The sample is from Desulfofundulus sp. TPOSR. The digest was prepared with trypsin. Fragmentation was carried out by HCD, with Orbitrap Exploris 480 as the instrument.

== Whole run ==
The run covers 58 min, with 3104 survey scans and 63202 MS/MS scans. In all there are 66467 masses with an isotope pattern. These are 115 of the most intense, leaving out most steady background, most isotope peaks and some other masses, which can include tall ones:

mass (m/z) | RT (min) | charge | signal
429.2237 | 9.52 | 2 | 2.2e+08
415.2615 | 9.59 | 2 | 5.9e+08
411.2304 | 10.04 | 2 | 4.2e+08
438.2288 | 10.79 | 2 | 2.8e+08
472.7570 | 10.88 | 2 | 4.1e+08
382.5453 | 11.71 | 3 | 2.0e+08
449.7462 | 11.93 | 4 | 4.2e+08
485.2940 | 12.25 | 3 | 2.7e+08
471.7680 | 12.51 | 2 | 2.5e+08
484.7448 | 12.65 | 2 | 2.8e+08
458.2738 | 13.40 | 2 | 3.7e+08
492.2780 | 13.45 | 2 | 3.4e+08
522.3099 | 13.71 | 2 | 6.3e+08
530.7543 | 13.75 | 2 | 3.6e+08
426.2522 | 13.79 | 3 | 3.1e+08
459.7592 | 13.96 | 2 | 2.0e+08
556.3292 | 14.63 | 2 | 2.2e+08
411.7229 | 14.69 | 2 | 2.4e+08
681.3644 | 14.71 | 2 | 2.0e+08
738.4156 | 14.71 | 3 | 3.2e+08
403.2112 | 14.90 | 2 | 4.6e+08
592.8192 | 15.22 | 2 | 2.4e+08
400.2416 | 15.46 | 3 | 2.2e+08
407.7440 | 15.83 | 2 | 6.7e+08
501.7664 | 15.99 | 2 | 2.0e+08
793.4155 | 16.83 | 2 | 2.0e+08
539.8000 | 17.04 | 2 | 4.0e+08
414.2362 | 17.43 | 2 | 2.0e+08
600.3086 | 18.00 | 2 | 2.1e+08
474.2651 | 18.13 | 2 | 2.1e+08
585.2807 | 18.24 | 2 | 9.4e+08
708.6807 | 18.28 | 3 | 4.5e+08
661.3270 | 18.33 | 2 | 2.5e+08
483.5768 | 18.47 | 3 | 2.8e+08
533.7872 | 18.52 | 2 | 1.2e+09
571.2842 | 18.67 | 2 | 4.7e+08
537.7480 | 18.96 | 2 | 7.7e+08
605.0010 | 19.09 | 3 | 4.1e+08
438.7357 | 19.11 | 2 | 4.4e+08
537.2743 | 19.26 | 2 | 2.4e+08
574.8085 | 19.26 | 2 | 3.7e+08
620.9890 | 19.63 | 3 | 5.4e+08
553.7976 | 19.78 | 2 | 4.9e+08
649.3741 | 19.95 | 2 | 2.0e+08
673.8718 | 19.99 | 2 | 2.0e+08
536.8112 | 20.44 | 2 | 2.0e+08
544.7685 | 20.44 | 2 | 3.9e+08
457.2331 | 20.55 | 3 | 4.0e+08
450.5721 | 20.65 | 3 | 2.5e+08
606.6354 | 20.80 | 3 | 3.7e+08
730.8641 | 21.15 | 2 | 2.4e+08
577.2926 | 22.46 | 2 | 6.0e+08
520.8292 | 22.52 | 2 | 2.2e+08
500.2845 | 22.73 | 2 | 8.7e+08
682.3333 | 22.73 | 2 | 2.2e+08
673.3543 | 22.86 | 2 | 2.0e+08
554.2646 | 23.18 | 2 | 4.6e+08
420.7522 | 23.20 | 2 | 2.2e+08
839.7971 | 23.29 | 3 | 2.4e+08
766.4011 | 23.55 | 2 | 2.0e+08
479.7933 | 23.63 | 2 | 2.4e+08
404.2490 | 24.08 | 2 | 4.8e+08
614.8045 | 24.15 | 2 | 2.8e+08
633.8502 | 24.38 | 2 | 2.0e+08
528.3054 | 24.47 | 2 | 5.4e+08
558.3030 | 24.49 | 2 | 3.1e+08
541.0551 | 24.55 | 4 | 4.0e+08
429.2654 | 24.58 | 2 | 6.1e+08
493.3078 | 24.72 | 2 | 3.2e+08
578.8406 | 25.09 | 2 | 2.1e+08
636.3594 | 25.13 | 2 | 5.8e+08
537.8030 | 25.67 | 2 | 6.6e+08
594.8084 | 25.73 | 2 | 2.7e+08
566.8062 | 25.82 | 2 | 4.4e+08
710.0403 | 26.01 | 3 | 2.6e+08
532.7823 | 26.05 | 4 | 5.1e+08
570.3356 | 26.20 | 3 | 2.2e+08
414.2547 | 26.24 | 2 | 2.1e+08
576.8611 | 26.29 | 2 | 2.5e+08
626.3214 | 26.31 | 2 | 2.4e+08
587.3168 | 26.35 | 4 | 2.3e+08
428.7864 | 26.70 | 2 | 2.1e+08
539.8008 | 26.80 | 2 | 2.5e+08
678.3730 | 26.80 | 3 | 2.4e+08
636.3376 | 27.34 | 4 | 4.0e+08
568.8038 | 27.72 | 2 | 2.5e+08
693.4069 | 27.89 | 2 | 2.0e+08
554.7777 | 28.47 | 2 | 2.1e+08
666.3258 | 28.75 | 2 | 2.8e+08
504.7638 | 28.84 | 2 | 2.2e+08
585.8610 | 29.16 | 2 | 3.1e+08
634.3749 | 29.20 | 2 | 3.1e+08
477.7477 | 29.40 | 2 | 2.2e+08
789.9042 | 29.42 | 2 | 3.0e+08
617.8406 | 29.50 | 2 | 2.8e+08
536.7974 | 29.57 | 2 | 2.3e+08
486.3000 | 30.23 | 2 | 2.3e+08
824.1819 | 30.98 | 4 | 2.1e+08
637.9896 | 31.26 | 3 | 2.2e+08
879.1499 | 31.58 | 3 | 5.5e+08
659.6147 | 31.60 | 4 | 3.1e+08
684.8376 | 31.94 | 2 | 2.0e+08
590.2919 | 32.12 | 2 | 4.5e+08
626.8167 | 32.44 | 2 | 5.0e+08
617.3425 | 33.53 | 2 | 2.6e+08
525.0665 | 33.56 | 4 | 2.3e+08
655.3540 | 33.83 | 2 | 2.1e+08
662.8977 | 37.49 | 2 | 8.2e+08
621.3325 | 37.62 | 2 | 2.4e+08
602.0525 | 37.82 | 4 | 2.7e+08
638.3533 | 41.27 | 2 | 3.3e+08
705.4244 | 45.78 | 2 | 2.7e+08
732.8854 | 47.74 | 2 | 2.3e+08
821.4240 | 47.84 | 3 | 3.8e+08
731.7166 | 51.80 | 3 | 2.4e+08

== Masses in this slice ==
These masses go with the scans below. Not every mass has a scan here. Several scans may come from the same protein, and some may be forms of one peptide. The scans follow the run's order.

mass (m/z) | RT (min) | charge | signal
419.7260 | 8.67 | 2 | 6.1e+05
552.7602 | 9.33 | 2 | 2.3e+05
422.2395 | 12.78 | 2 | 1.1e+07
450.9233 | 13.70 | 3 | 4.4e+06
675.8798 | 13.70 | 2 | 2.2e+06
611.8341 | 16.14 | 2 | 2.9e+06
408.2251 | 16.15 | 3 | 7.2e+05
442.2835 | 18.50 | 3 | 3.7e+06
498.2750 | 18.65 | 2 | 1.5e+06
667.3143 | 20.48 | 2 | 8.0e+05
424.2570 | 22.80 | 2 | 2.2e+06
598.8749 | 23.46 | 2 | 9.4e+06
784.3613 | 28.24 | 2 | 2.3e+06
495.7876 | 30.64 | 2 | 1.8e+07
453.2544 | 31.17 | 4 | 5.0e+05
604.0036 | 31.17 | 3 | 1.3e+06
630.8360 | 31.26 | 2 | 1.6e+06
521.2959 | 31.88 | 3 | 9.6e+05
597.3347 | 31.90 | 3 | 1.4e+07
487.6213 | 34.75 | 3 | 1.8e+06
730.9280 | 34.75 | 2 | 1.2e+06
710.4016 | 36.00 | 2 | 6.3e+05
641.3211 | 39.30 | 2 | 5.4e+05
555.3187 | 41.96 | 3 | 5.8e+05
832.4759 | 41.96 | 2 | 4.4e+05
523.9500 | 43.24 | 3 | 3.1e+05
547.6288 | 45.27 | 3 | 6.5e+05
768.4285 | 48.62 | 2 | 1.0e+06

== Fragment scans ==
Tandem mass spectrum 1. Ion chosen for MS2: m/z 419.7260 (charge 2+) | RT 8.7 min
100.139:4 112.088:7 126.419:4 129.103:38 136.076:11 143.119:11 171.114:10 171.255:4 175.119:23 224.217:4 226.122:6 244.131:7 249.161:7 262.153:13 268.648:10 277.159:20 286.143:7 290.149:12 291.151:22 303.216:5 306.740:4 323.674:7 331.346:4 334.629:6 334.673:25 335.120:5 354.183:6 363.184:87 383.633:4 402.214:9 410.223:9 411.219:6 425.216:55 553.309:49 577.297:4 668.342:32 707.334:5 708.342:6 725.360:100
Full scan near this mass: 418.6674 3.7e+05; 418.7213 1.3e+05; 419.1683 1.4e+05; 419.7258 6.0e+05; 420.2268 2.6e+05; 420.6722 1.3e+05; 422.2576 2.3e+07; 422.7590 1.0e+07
Proposed peptide: LGDKYSR
Estimated probability: 99%
Interpreted peaks:
112.088	immonium R-NH3
136.076	immonium Y
143.119	a2
171.114	b2
175.119	y1
244.131	internal DK
262.153	y2
268.648	y4-NH3^2
277.159	y4^2
286.143	b3
334.673	y5^2
354.183	y6-H2O^2
363.184	y6^2
411.219	prec-NH3^2
425.216	y3
553.309	y4
577.297	b5
668.342	y5
708.342	y6-NH3
725.360	y6

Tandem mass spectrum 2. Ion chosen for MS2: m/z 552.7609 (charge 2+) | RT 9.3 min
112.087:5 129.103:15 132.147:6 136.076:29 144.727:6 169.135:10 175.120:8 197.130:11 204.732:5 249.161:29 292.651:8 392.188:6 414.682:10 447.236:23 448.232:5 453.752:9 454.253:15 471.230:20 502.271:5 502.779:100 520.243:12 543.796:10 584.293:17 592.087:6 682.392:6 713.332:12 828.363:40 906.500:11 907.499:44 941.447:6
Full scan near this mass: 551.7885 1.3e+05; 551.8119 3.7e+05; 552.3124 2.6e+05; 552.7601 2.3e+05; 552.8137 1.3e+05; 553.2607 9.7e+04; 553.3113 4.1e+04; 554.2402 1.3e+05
Proposed peptide: YLDEHGQSR
Estimated probability: 99%
Interpreted peaks:
112.087	immonium R-NH3
136.076	immonium Y
175.120	y1
249.161	a2
292.651	y5^2
392.188	b3
414.682	y7^2
447.236	y4
471.230	y8^2
584.293	y5
713.332	y6
828.363	y7
941.447	y8

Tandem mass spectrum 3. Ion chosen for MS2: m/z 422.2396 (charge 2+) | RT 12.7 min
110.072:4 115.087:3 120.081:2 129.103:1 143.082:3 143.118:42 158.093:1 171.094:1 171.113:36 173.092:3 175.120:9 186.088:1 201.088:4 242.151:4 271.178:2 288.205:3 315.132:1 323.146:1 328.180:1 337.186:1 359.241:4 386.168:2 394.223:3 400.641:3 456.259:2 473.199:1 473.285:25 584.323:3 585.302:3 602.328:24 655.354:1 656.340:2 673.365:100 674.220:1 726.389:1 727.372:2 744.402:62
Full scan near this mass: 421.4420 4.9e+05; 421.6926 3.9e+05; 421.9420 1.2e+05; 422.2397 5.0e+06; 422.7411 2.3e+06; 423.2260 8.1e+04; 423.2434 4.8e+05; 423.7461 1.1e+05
Proposed peptide: VAAENALR
Estimated probability: 99%
Interpreted peaks:
115.087	internal AA-CO
143.082	internal AA
143.118	a2
158.093	y1-NH3
171.113	b2
173.092	internal AE-CO
175.120	y1
186.088	internal NA
201.088	internal AE
242.151	b3
271.178	y2-NH3
288.205	y2
315.132	internal AEN
328.180	y6-H2O^2
337.186	y6^2
359.241	y3
386.168	internal AAEN
456.259	y4-NH3
473.285	y4
584.323	y5-H2O
585.302	y5-NH3
602.328	y5
655.354	y6-H2O
656.340	y6-NH3
673.365	y6
726.389	y7-H2O
727.372	y7-NH3
744.402	y7

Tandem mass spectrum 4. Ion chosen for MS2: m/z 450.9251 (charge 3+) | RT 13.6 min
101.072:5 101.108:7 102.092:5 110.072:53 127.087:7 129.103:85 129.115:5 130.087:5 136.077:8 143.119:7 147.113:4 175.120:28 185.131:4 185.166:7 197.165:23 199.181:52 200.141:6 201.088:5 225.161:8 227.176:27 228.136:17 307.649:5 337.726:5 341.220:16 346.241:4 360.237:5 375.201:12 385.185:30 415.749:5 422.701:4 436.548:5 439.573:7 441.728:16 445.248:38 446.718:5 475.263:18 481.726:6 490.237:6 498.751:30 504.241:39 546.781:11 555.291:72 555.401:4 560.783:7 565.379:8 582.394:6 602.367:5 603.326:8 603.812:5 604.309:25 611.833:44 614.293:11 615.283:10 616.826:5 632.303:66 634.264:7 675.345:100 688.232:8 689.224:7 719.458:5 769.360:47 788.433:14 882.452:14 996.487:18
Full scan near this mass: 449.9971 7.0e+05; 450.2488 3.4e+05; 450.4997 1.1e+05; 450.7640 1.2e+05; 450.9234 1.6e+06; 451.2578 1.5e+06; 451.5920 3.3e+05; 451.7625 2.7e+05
Proposed peptide: KILNLHQEAER
Estimated probability: 99%
Interpreted peaks:
101.072	immonium Q
101.108	a1
110.072	immonium H
129.115	immonium R
175.120	y1
199.181	internal IL-CO
200.141	internal LN-CO
201.088	internal EA
225.161	b2-NH3
227.176	internal IL
228.136	internal LN
307.649	y5-H2O^2
341.220	internal ILN
360.237	b6^2
375.201	y3
385.185	y6^2
415.749	b7-NH3^2
441.728	y7^2
445.248	prec-NH3^3
490.237	y8-NH3^2
498.751	y8^2
504.241	y4
546.781	y9-NH3^2
555.291	y9^2
565.379	b5-NH3
582.394	b5
603.326	y10-NH3^2
611.833	y10^2
614.293	y5-H2O
615.283	y5-NH3
632.303	y5
719.458	b6
769.360	y6
882.452	y7
996.487	y8

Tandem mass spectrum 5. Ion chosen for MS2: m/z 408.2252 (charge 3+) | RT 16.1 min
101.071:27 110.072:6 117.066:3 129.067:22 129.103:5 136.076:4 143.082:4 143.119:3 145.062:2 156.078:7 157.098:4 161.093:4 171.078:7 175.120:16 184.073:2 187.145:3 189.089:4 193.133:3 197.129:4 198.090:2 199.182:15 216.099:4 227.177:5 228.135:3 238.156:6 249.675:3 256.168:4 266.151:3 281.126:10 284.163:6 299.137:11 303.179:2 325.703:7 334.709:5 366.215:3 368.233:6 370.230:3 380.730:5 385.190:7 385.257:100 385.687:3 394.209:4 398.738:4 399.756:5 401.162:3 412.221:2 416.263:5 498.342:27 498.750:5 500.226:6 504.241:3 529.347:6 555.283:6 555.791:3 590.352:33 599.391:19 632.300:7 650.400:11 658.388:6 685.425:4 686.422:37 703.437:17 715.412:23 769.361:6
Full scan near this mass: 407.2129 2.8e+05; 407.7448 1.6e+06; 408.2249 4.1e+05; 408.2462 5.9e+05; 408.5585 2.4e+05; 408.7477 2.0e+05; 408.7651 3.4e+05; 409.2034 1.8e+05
Relative to scan 4, the neutral mass is about 128.10 Da lighter. Recurring here: that scan's y1, y4, y5, y6, y6^2, y8^2 and y9^2.
Proposed peptide: ILNLHQEAER
Estimated probability: 90%
Interpreted peaks:
101.071	immonium Q
110.072	immonium H
175.120	y1
199.182	a2
227.177	b2
385.190	y6^2
498.750	y8^2
504.241	y4
555.283	y9^2
632.300	y5
769.361	y6
Probably co-isolated: VGELIQR (2+), giving b2 157.098, y2 303.179, y3 416.263, y4 529.347, y5 658.388, y6 715.412

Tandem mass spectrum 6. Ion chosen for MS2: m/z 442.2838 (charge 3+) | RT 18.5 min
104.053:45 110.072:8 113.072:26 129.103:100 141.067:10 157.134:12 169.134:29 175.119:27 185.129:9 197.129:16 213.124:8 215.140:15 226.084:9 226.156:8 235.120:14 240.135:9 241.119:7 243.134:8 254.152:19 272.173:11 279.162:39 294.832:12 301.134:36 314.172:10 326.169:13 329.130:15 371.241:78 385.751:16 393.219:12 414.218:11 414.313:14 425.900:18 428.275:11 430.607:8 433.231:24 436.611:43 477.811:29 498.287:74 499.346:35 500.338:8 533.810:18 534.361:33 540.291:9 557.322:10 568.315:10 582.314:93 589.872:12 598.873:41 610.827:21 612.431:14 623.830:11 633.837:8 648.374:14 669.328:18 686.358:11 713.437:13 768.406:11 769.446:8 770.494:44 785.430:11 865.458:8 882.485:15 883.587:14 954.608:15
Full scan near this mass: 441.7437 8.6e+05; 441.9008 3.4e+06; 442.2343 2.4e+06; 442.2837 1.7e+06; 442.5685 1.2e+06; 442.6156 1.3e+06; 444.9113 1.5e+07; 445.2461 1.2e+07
Proposed peptide: KELALGTIKPVR
Estimated probability: 99%
Interpreted peaks:
175.119	y1
213.124	b4-NH3^2
240.135	b2-H2O
241.119	b2-NH3
314.172	internal ELA
371.241	y3
385.751	y7^2
436.611	prec-NH3^3
477.811	b9^2
499.346	y4
534.361	y10^2
589.872	y11-H2O^2
598.873	y11^2
612.431	y5
713.437	b7
770.494	y7
883.587	y8
954.608	b9

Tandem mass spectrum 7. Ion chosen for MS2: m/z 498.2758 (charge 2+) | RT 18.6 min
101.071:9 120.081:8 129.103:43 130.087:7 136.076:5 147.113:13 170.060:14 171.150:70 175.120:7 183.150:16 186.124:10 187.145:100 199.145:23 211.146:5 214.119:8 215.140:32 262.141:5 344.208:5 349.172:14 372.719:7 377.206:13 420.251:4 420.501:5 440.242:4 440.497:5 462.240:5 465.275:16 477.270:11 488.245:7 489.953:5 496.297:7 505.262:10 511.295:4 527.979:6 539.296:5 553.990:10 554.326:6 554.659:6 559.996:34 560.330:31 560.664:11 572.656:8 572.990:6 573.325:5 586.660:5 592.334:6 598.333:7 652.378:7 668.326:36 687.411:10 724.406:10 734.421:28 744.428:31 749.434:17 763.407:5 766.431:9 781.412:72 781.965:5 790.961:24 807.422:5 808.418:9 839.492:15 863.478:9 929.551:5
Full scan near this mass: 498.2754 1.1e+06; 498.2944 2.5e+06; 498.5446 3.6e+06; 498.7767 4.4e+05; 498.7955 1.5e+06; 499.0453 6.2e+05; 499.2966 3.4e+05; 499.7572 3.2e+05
Proposed peptide: TILYQTEK
Estimated probability: 99%
Interpreted peaks:
101.071	immonium Q
129.103	y1-H2O
130.087	y1-NH3
136.076	immonium Y
147.113	y1
187.145	a2
215.140	b2
377.206	y3
505.262	y4
668.326	y5
763.407	y6-H2O
781.412	y6

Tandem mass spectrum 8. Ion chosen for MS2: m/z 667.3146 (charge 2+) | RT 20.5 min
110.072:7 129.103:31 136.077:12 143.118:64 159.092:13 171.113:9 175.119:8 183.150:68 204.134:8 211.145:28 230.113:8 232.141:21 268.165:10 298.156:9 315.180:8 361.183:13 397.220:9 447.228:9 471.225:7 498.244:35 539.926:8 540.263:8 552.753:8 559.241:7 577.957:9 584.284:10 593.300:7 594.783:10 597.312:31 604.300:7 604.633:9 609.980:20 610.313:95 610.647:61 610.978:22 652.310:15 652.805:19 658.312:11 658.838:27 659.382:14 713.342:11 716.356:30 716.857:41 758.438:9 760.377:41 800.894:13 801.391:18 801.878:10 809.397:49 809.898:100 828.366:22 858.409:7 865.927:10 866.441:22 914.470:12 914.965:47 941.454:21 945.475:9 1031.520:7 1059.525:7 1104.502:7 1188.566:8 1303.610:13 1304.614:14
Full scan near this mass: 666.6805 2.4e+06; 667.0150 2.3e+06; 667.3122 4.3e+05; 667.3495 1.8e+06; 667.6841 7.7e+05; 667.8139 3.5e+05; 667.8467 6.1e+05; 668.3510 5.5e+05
Against scan 2, the neutral mass is about 229.11 Da heavier. The peaks in common include that scan's y1, y4, y5, y6, y7, y8 and y8^2.
Proposed peptide: GATYLDEHGQSR
Estimated probability: 90%
Interpreted peaks:
110.072	immonium H
136.077	immonium Y
175.119	y1
230.113	b3
447.228	y4
471.225	y8^2
552.753	y9^2
584.284	y5
658.312	prec-H2O^2
713.342	y6
828.366	y7
941.454	y8
1104.502	y9

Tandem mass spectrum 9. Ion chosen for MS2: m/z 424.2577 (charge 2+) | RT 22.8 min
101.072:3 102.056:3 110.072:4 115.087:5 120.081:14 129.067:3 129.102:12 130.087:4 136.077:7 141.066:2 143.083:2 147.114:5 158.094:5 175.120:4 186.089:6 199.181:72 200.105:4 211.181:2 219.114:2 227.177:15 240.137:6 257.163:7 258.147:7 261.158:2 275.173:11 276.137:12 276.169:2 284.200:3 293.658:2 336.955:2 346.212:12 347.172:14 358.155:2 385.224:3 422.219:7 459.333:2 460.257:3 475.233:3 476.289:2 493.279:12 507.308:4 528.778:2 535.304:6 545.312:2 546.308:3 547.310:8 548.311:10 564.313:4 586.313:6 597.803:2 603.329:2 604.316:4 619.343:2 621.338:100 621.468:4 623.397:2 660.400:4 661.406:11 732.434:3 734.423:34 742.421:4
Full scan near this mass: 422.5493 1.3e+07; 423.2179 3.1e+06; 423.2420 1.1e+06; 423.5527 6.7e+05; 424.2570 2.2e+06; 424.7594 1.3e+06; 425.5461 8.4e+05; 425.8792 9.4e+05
Proposed peptide: LLGAFAQK
Estimated probability: 99%
Interpreted peaks:
101.072	immonium Q
120.081	immonium F
129.067	internal GA
129.102	y1-H2O
130.087	y1-NH3
147.114	y1
199.181	a2
200.105	internal AQ
219.114	internal AF
227.177	b2
257.163	y2-H2O
258.147	y2-NH3
275.173	y2
276.137	internal GAF
284.200	b3
346.212	y3
347.172	internal FAQ
493.279	y4
564.313	y5
604.316	y6-NH3
621.338	y6
734.423	y7

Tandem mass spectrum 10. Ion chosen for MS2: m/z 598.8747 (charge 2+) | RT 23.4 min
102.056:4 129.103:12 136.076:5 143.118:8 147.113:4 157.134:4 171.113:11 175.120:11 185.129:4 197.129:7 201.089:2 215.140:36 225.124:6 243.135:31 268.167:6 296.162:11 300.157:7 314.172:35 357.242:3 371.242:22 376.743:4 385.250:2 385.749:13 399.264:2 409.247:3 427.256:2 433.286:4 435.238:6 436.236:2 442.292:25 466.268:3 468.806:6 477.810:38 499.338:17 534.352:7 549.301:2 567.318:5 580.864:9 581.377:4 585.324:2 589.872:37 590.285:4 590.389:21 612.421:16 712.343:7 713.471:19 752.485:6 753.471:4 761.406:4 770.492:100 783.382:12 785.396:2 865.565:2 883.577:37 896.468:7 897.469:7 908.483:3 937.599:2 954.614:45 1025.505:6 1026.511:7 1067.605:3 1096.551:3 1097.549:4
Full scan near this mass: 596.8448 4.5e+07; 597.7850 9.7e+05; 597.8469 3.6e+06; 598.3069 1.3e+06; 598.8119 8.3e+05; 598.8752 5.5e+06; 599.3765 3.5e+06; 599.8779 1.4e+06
Against scan 6, this peptide measures about 128.09 Da lighter. Shared peaks include that scan's y1, y3, y4, y5, y7, y7^2, y8 and y10^2.
Proposed peptide: ELALGTIKPVR
Estimated probability: 99%
Interpreted peaks:
102.056	a1
143.118	internal LG-CO
157.134	internal LA-CO
171.113	internal LG
175.120	y1
185.129	internal LA
197.129	internal PV
215.140	a2
225.124	b2-H2O
243.135	b2
296.162	b3-H2O
314.172	b3
357.242	y6^2
371.242	y3
376.743	y7-H2O^2
385.749	y7^2
399.264	a4
409.247	b4-H2O
427.256	b4
433.286	y8-H2O^2
442.292	y8^2
466.268	b5-H2O
468.806	y9-H2O^2
477.810	y9^2
499.338	y4
534.352	y10^2
567.318	b6-H2O
585.324	b6
589.872	prec-H2O^2
612.421	y5
713.471	y6
752.485	y7-H2O
753.471	y7-NH3
770.492	y7
865.565	y8-H2O
883.577	y8
954.614	y9

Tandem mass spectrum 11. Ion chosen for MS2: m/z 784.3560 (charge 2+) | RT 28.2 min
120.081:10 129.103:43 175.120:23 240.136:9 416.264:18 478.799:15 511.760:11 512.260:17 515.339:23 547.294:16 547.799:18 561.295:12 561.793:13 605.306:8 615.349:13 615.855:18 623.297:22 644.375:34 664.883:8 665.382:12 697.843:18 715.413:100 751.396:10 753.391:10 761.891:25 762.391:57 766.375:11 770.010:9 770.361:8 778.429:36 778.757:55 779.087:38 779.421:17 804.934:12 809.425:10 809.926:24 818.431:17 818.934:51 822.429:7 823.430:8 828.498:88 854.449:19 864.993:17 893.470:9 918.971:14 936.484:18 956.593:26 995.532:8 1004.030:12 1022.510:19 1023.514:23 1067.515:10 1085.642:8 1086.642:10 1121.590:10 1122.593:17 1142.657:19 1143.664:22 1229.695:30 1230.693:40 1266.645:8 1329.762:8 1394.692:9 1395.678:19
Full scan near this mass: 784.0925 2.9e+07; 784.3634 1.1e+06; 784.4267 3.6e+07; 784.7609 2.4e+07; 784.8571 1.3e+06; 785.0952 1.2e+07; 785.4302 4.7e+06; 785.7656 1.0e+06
Proposed peptide: DEQQMGLAEEVYR
Estimated probability: 90%
Interpreted peaks:
175.120	y1
766.375	y6
936.484	y8
1067.515	y9

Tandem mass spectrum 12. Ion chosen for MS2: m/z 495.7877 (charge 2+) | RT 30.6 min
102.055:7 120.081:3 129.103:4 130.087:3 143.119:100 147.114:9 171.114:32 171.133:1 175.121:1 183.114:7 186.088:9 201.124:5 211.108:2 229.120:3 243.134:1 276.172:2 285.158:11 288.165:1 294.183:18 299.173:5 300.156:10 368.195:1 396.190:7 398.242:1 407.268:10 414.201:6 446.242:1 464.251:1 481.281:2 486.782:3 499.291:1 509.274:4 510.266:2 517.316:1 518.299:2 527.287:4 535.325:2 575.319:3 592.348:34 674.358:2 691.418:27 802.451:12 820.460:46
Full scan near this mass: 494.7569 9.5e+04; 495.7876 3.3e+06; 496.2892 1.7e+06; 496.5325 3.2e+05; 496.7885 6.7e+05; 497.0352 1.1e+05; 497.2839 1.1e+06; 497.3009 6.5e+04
Proposed peptide: GIEVGQIFK
Estimated probability: 99%
Interpreted peaks:
102.055	immonium E
120.081	immonium F
129.103	y1-H2O
130.087	y1-NH3
143.119	a2
147.114	y1
171.114	b2
186.088	internal GQ
201.124	internal EV-CO
211.108	internal EV-H2O
229.120	internal EV
243.134	internal IE
276.172	y2-H2O
285.158	internal VGQ
288.165	y5-NH3^2
294.183	y2
299.173	internal GQI
300.156	b3
398.242	internal VGQI
407.268	y3
414.201	internal EVGQ
446.242	internal GQIF
486.782	prec-H2O^2
517.316	y4-H2O
518.299	y4-NH3
535.325	y4
575.319	y5-NH3
592.348	y5
691.418	y6
802.451	y7-H2O
820.460	y7

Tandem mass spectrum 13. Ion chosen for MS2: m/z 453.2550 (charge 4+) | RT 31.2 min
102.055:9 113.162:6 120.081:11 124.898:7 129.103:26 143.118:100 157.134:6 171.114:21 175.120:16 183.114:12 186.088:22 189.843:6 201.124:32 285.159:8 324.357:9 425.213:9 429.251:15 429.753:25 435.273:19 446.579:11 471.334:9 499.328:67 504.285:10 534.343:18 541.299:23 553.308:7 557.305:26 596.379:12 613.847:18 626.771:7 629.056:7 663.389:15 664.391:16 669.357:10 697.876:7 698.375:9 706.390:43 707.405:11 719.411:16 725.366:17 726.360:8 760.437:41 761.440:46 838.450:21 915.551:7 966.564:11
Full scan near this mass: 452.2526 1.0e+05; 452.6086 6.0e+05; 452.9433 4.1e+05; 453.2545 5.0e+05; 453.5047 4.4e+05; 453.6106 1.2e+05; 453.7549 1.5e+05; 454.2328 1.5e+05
Compared with scan 1, this peptide measures about 971.55 Da heavier. The peaks in common include that scan's y1, y3, y4 and y6.
Proposed peptide: GIEVGQIFKLGDKYSR
Estimated probability: 99%
Interpreted peaks:
102.055	immonium E
120.081	immonium F
143.118	a2
171.114	b2
175.120	y1
285.159	internal VGQ
425.213	y3
504.285	y13^3
553.308	y4
557.305	y9^2
613.847	y10^2
669.357	y11-NH3^2
697.876	y12-NH3^2
698.375	y12-NH3^2 isotope
706.390	y12^2
725.366	y6
838.450	y7
Probably co-isolated: KLSGLPPEVFLR (3+), giving y3 435.273, b5 499.328, y4 534.343, b6 596.379, y6 760.437

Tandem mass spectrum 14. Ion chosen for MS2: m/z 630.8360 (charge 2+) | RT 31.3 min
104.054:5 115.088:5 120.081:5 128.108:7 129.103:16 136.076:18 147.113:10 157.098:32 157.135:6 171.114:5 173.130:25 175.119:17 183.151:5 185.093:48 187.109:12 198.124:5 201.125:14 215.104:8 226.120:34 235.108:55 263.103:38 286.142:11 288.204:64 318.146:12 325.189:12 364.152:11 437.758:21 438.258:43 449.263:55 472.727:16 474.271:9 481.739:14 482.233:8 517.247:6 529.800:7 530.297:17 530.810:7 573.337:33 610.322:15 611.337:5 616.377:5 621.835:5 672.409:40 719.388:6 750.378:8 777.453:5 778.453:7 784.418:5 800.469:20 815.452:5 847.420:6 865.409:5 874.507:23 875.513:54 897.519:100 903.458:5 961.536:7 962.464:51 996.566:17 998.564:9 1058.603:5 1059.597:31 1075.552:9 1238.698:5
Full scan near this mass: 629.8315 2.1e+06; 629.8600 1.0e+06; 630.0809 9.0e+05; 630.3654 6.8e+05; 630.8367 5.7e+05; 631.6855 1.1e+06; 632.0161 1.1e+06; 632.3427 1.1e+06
Proposed peptide: DFTPQVVADIR
Estimated probability: 99%
Interpreted peaks:
120.081	immonium F
175.119	y1
235.108	a2
263.103	b2
286.142	internal VAD
288.204	y2
325.189	internal PQV
364.152	b3
449.263	y8^2
474.271	y4
573.337	y5
610.322	internal PQVVAD
621.835	prec-H2O^2
672.409	y6
800.469	y7
897.519	y8
998.564	y9

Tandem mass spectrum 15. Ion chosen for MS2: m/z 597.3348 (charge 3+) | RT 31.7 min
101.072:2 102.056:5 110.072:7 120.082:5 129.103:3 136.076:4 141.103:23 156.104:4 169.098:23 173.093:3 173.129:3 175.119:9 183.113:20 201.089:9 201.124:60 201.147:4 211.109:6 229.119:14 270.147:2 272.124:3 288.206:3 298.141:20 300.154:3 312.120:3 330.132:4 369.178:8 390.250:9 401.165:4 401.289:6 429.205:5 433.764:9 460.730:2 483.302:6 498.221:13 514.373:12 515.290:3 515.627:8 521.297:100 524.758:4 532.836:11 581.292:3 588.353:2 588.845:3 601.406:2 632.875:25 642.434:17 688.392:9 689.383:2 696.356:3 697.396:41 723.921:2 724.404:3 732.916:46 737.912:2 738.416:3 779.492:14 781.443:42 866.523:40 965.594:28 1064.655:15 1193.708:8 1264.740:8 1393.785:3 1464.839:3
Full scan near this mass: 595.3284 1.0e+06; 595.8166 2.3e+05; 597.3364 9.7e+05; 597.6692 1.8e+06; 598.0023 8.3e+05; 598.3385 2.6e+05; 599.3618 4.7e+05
Proposed peptide: EVPAEAEVVSHQLLLR
Estimated probability: 99%
Interpreted peaks:
101.072	immonium Q
102.056	a1
110.072	immonium H
141.103	internal PA-CO
169.098	internal PA
173.093	internal AE-CO
175.119	y1
201.089	internal AE
201.124	a2
201.147	y3^2
211.109	b2-H2O
229.119	b2
272.124	internal AEA
288.206	y2
298.141	internal PAE
300.154	internal AEV
312.120	internal EAE-H2O
330.132	internal EAE
369.178	internal PAEA
390.250	y6^2
401.165	internal AEAE
401.289	y3
433.764	y7^2
483.302	y8^2
498.221	internal PAEAE
514.373	y4
521.297	y14^3
532.836	y9^2
588.353	y10-H2O^2
588.845	y10-NH3^2
632.875	y11^2
642.434	y5
688.392	y12-H2O^2
697.396	y12^2
724.404	y13-NH3^2
732.916	y13^2
779.492	y6
781.443	y14^2
866.523	y7
965.594	y8
1064.655	y9
1193.708	y10
1264.740	y11
1393.785	y12

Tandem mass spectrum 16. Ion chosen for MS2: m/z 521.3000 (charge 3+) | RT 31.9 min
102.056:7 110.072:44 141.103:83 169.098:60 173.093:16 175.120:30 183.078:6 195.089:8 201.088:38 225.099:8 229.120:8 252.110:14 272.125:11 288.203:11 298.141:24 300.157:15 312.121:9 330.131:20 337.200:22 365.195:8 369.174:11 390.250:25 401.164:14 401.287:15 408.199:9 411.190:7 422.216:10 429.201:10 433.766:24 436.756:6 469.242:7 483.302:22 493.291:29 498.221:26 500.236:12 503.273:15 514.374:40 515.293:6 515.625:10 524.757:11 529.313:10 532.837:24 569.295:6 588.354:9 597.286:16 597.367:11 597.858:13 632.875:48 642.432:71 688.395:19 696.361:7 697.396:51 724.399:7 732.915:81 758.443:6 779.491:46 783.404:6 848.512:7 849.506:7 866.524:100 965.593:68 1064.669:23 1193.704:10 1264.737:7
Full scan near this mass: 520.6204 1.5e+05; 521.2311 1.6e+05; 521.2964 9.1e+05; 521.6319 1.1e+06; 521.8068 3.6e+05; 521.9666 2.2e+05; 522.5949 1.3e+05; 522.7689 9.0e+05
Compared with scan 15, this peptide measures about 228.10 Da lighter. The two peak together, so the shorter may have broken off the longer in the ion source. Shared peaks include that scan's y8^2, y9, y9^2, y10, y11, y11^2, y12^2 and y13^2.
Proposed peptide: PAEAEVVSHQLLLR
Estimated probability: 99%
Interpreted peaks:
102.056	immonium E
110.072	immonium H
141.103	a2
169.098	b2
173.093	internal AE-CO
175.120	y1
183.078	internal AE-H2O
201.088	internal AE
225.099	internal SH
229.120	internal EV
272.125	internal AEA
288.203	y2
298.141	b3
300.157	internal AEV
312.121	internal EAE-H2O
330.131	internal EAE
369.174	b4
390.250	y6^2
401.287	y3
429.201	internal EAEV
433.766	y7^2
483.302	y8^2
498.221	b5
514.374	y4
515.293	prec-H2O^3
515.625	prec-NH3^3
524.757	b10^2
532.837	y9^2
569.295	a6
588.354	y10-H2O^2
597.286	b6
632.875	y11^2
642.432	y5
688.395	y12-H2O^2
696.361	b7
697.396	y12^2
724.399	y13-NH3^2
732.915	y13^2
779.491	y6
848.512	y7-H2O
849.506	y7-NH3
866.524	y7
965.593	y8
1064.669	y9
1193.704	y10
1264.737	y11

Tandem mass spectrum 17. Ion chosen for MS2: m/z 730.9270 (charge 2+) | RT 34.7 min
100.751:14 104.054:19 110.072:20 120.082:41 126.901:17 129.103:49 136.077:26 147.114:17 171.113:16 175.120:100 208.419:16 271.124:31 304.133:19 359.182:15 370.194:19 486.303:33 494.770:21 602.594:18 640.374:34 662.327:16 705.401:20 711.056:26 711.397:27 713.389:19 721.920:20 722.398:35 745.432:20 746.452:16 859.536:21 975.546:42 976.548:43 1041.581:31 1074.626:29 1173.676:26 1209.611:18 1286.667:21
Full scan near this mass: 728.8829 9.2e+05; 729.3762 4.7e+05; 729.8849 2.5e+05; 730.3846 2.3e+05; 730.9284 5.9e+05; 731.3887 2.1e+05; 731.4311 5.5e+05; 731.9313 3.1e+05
Proposed peptide: MRVSQLFLPTLR
Estimated probability: 99%
Interpreted peaks:
104.054	immonium M
120.082	immonium F
175.120	y1
271.124	b2-NH3
370.194	b3-NH3
486.303	y4
721.920	prec-H2O^2
722.398	prec-NH3^2
746.452	y6
859.536	y7
975.546	b8
976.548	b8 isotope
1074.626	y9
1173.676	y10

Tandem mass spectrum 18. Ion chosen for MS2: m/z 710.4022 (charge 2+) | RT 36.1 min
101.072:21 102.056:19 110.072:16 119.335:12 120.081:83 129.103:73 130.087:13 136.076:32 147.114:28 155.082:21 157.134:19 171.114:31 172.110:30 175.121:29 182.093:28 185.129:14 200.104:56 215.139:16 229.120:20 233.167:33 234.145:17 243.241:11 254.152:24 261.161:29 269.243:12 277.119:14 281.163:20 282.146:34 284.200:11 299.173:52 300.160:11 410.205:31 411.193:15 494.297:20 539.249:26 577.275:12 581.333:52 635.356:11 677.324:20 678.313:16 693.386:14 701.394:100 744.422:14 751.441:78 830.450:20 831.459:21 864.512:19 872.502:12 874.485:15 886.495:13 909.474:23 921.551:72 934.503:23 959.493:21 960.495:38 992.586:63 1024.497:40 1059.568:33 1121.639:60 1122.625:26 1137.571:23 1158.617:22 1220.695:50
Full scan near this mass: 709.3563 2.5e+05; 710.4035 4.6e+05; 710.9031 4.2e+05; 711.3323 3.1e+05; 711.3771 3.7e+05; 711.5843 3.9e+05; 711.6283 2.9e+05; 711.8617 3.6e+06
Proposed peptide: QAVEAGLGISFLSK
Estimated probability: 99%
Interpreted peaks:
101.072	a1
102.056	immonium E
120.081	immonium F
129.103	y1-H2O
130.087	y1-NH3
147.114	y1
171.114	internal AV
172.110	a2
182.093	b2-H2O
200.104	b2
229.120	internal VE
233.167	internal FL-CO
234.145	y2
261.161	internal FL
281.163	b3-H2O
282.146	b3-NH3
284.200	internal LGI
299.173	b3
300.160	internal AVE
410.205	b4-H2O
411.193	b4-NH3
494.297	y4
539.249	b6-NH3
581.333	y5
701.394	prec-H2O^2
751.441	y7
864.512	y8
909.474	b10-NH3
921.551	y9
992.586	y10
1121.639	y11
1220.695	y12

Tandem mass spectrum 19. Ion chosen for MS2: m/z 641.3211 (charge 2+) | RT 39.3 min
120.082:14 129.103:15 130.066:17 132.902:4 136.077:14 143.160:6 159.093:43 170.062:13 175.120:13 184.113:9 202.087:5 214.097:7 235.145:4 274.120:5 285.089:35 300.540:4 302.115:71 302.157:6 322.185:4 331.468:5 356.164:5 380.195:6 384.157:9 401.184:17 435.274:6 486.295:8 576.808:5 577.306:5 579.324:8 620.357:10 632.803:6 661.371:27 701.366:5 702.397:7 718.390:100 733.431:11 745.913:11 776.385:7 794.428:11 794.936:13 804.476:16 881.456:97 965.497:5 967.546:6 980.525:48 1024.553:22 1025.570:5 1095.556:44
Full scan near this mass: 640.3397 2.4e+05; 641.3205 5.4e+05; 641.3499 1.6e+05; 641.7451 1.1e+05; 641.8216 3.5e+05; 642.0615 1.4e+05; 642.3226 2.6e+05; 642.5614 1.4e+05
Proposed peptide: WDVYGPELFR
Estimated probability: 99%
Interpreted peaks:
120.082	immonium F
136.077	immonium Y
159.093	immonium W
175.120	y1
274.120	a2
302.115	b2
322.185	y2
401.184	b3
435.274	y3
632.803	prec-NH3^2
661.371	y5
701.366	y6-NH3
718.390	y6
881.456	y7
980.525	y8
1095.556	y9

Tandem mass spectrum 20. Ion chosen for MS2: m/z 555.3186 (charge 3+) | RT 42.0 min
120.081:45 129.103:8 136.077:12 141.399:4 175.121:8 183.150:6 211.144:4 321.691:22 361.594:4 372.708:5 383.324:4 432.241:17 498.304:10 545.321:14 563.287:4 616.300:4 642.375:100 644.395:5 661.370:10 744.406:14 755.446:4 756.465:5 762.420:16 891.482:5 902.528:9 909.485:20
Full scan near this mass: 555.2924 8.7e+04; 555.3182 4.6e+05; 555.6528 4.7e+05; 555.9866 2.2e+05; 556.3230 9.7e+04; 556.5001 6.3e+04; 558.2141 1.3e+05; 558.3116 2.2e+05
Proposed peptide: KAAAGVYTFLPLAWR
Estimated probability: 99%
Interpreted peaks:
120.081	immonium F
136.077	immonium Y
175.121	y1
183.150	internal LP-CO
211.144	internal LP
321.691	y5^2
372.708	b8-H2O^2
432.241	y3
498.304	b6
545.321	y4
642.375	y5
661.370	b7
744.406	b8-H2O
762.420	b8
891.482	b9-H2O
902.528	y7
909.485	b9

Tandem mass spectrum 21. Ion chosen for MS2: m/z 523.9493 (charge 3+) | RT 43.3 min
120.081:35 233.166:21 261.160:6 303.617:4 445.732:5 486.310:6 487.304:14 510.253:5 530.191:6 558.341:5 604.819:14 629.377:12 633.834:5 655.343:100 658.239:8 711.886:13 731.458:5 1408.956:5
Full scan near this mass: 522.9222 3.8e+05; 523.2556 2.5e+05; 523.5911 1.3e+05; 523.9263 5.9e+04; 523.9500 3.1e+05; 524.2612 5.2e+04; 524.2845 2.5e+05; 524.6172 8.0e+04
Proposed peptide: FITSEEVIAALQAR with a sodium ion in place of a proton (+21.982 Da); the site is not settled
Estimated probability: 40%
Interpreted peaks:
120.081	immonium F
233.166	a2
261.160	b2
487.304	y4
558.341	y5
604.819	y11^2
629.377	y6
655.343	y12^2
711.886	y13^2

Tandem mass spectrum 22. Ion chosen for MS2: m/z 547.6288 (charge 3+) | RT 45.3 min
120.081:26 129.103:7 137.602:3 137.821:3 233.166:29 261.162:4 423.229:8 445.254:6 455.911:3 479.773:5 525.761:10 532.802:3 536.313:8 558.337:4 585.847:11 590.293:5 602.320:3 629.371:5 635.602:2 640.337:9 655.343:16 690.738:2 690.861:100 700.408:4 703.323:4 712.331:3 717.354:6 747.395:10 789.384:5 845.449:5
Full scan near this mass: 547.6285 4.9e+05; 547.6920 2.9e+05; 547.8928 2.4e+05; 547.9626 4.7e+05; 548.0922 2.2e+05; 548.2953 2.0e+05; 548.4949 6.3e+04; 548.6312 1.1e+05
Proposed peptide: FITSEEVIAALQARA with a sodium ion in place of a proton (+21.982 Da) (unlocalised)
Estimated probability: 90%
Interpreted peaks:
120.081	immonium F
233.166	a2
261.162	b2
445.254	y4
558.337	y5
629.371	y6
640.337	y12^2
690.861	y13^2
700.408	y7
747.395	y14^2

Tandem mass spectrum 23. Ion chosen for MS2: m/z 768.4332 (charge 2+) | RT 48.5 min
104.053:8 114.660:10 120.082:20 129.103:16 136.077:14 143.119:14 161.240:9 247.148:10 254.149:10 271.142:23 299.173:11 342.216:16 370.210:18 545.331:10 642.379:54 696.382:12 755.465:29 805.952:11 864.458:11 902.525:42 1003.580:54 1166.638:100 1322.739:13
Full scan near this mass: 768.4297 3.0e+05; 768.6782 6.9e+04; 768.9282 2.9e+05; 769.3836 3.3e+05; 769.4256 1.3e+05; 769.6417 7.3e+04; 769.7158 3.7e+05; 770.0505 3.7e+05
Relative to scan 20, the neutral mass is about 128.08 Da lighter. The peaks in common include that scan's y4, y5 and y7.
Proposed peptide: AAAGVYTFLPLAWR
Estimated probability: 90%
Interpreted peaks:
120.082	immonium F
136.077	immonium Y
271.142	b4
299.173	internal AAGV
342.216	a5
370.210	b5
545.331	y4
642.379	y5
755.465	y6
902.525	y7
1003.580	y8
1166.638	y9
1322.739	y11

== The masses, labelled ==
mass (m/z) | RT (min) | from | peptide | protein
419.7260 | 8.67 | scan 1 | LGDKYSR | proS
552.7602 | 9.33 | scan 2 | YLDEHGQSR | proS
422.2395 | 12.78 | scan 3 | VAAENALR | DNA-binding transcriptional regulator, LysR family (A0A1M6FHP0)
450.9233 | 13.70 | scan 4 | KILNLHQEAER | DNA-binding transcriptional regulator, LysR family (A0A1M6FHP0)
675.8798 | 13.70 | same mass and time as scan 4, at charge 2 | KILNLHQEAER | DNA-binding transcriptional regulator, LysR family (A0A1M6FHP0)
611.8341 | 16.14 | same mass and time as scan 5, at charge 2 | ILNLHQEAER | DNA-binding transcriptional regulator, LysR family (A0A1M6FHP0)
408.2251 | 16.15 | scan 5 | ILNLHQEAER | DNA-binding transcriptional regulator, LysR family (A0A1M6FHP0)
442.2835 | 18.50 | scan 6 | KELALGTIKPVR | DNA-binding transcriptional regulator, LysR family (A0A1M6FHP0)
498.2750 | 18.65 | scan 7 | TILYQTEK | proS
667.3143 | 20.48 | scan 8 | GATYLDEHGQSR | proS
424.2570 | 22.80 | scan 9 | LLGAFAQK | DNA-binding transcriptional regulator, LysR family (A0A1M6FHP0)
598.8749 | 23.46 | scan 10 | ELALGTIKPVR | DNA-binding transcriptional regulator, LysR family (A0A1M6FHP0)
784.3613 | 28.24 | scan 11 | DEQQMGLAEEVYR | proS
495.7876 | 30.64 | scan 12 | GIEVGQIFK | proS
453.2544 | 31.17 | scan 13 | GIEVGQIFKLGDKYSR | proS
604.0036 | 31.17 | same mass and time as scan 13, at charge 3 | GIEVGQIFKLGDKYSR | proS
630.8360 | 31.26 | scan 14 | DFTPQVVADIR | proS
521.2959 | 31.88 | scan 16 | PAEAEVVSHQLLLR | proS
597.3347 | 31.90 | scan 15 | EVPAEAEVVSHQLLLR | proS
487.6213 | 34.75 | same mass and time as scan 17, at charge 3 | MRVSQLFLPTLR | proS
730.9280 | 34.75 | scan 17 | MRVSQLFLPTLR | proS
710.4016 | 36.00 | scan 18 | QAVEAGLGISFLSK | DNA-binding transcriptional regulator, LysR family (A0A1M6FHP0)
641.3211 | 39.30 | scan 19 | WDVYGPELFR | proS
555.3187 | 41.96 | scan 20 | KAAAGVYTFLPLAWR | proS
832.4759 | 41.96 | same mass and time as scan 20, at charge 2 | KAAAGVYTFLPLAWR | proS
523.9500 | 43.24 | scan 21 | FITSEEVIAALQAR, carrying a sodium ion in place of a proton (+21.982 Da) at an undetermined site (only a guess) | DNA-binding transcriptional regulator, LysR family (A0A1M6FHP0), if the peptide is right
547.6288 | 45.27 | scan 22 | FITSEEVIAALQARA, carrying a sodium ion in place of a proton (+21.982 Da) at an undetermined site | DNA-binding transcriptional regulator, LysR family (A0A1M6FHP0)
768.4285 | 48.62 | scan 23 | AAAGVYTFLPLAWR | proS

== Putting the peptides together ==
- Scans 1, 2, 7, 8, 11, 12, 13, 14, 15, 16, 17, 19, 20 and 23: 14 peptides of Proline--tRNA ligase (proS, A0A1M6B4B7, Desulfofundulus thermosubterraneus). These scans cover residues 1-28, 34-48, 86-95, 283-290, 377-387, 407-422, 425-436 and 484-496 of its 571 residues.
- Scans 3, 4, 5, 6, 9, 10, 18 and 22: 8 peptides of DNA-binding transcriptional regulator, LysR family (SAMN02745219_01473, A0A1M6FHP0, Desulfofundulus thermosubterraneus). These scans cover residues 70-80, 109-116, 202-209, 229-242, 247-258 and 288-302 of its 302 residues. Scan 21 may belong here too.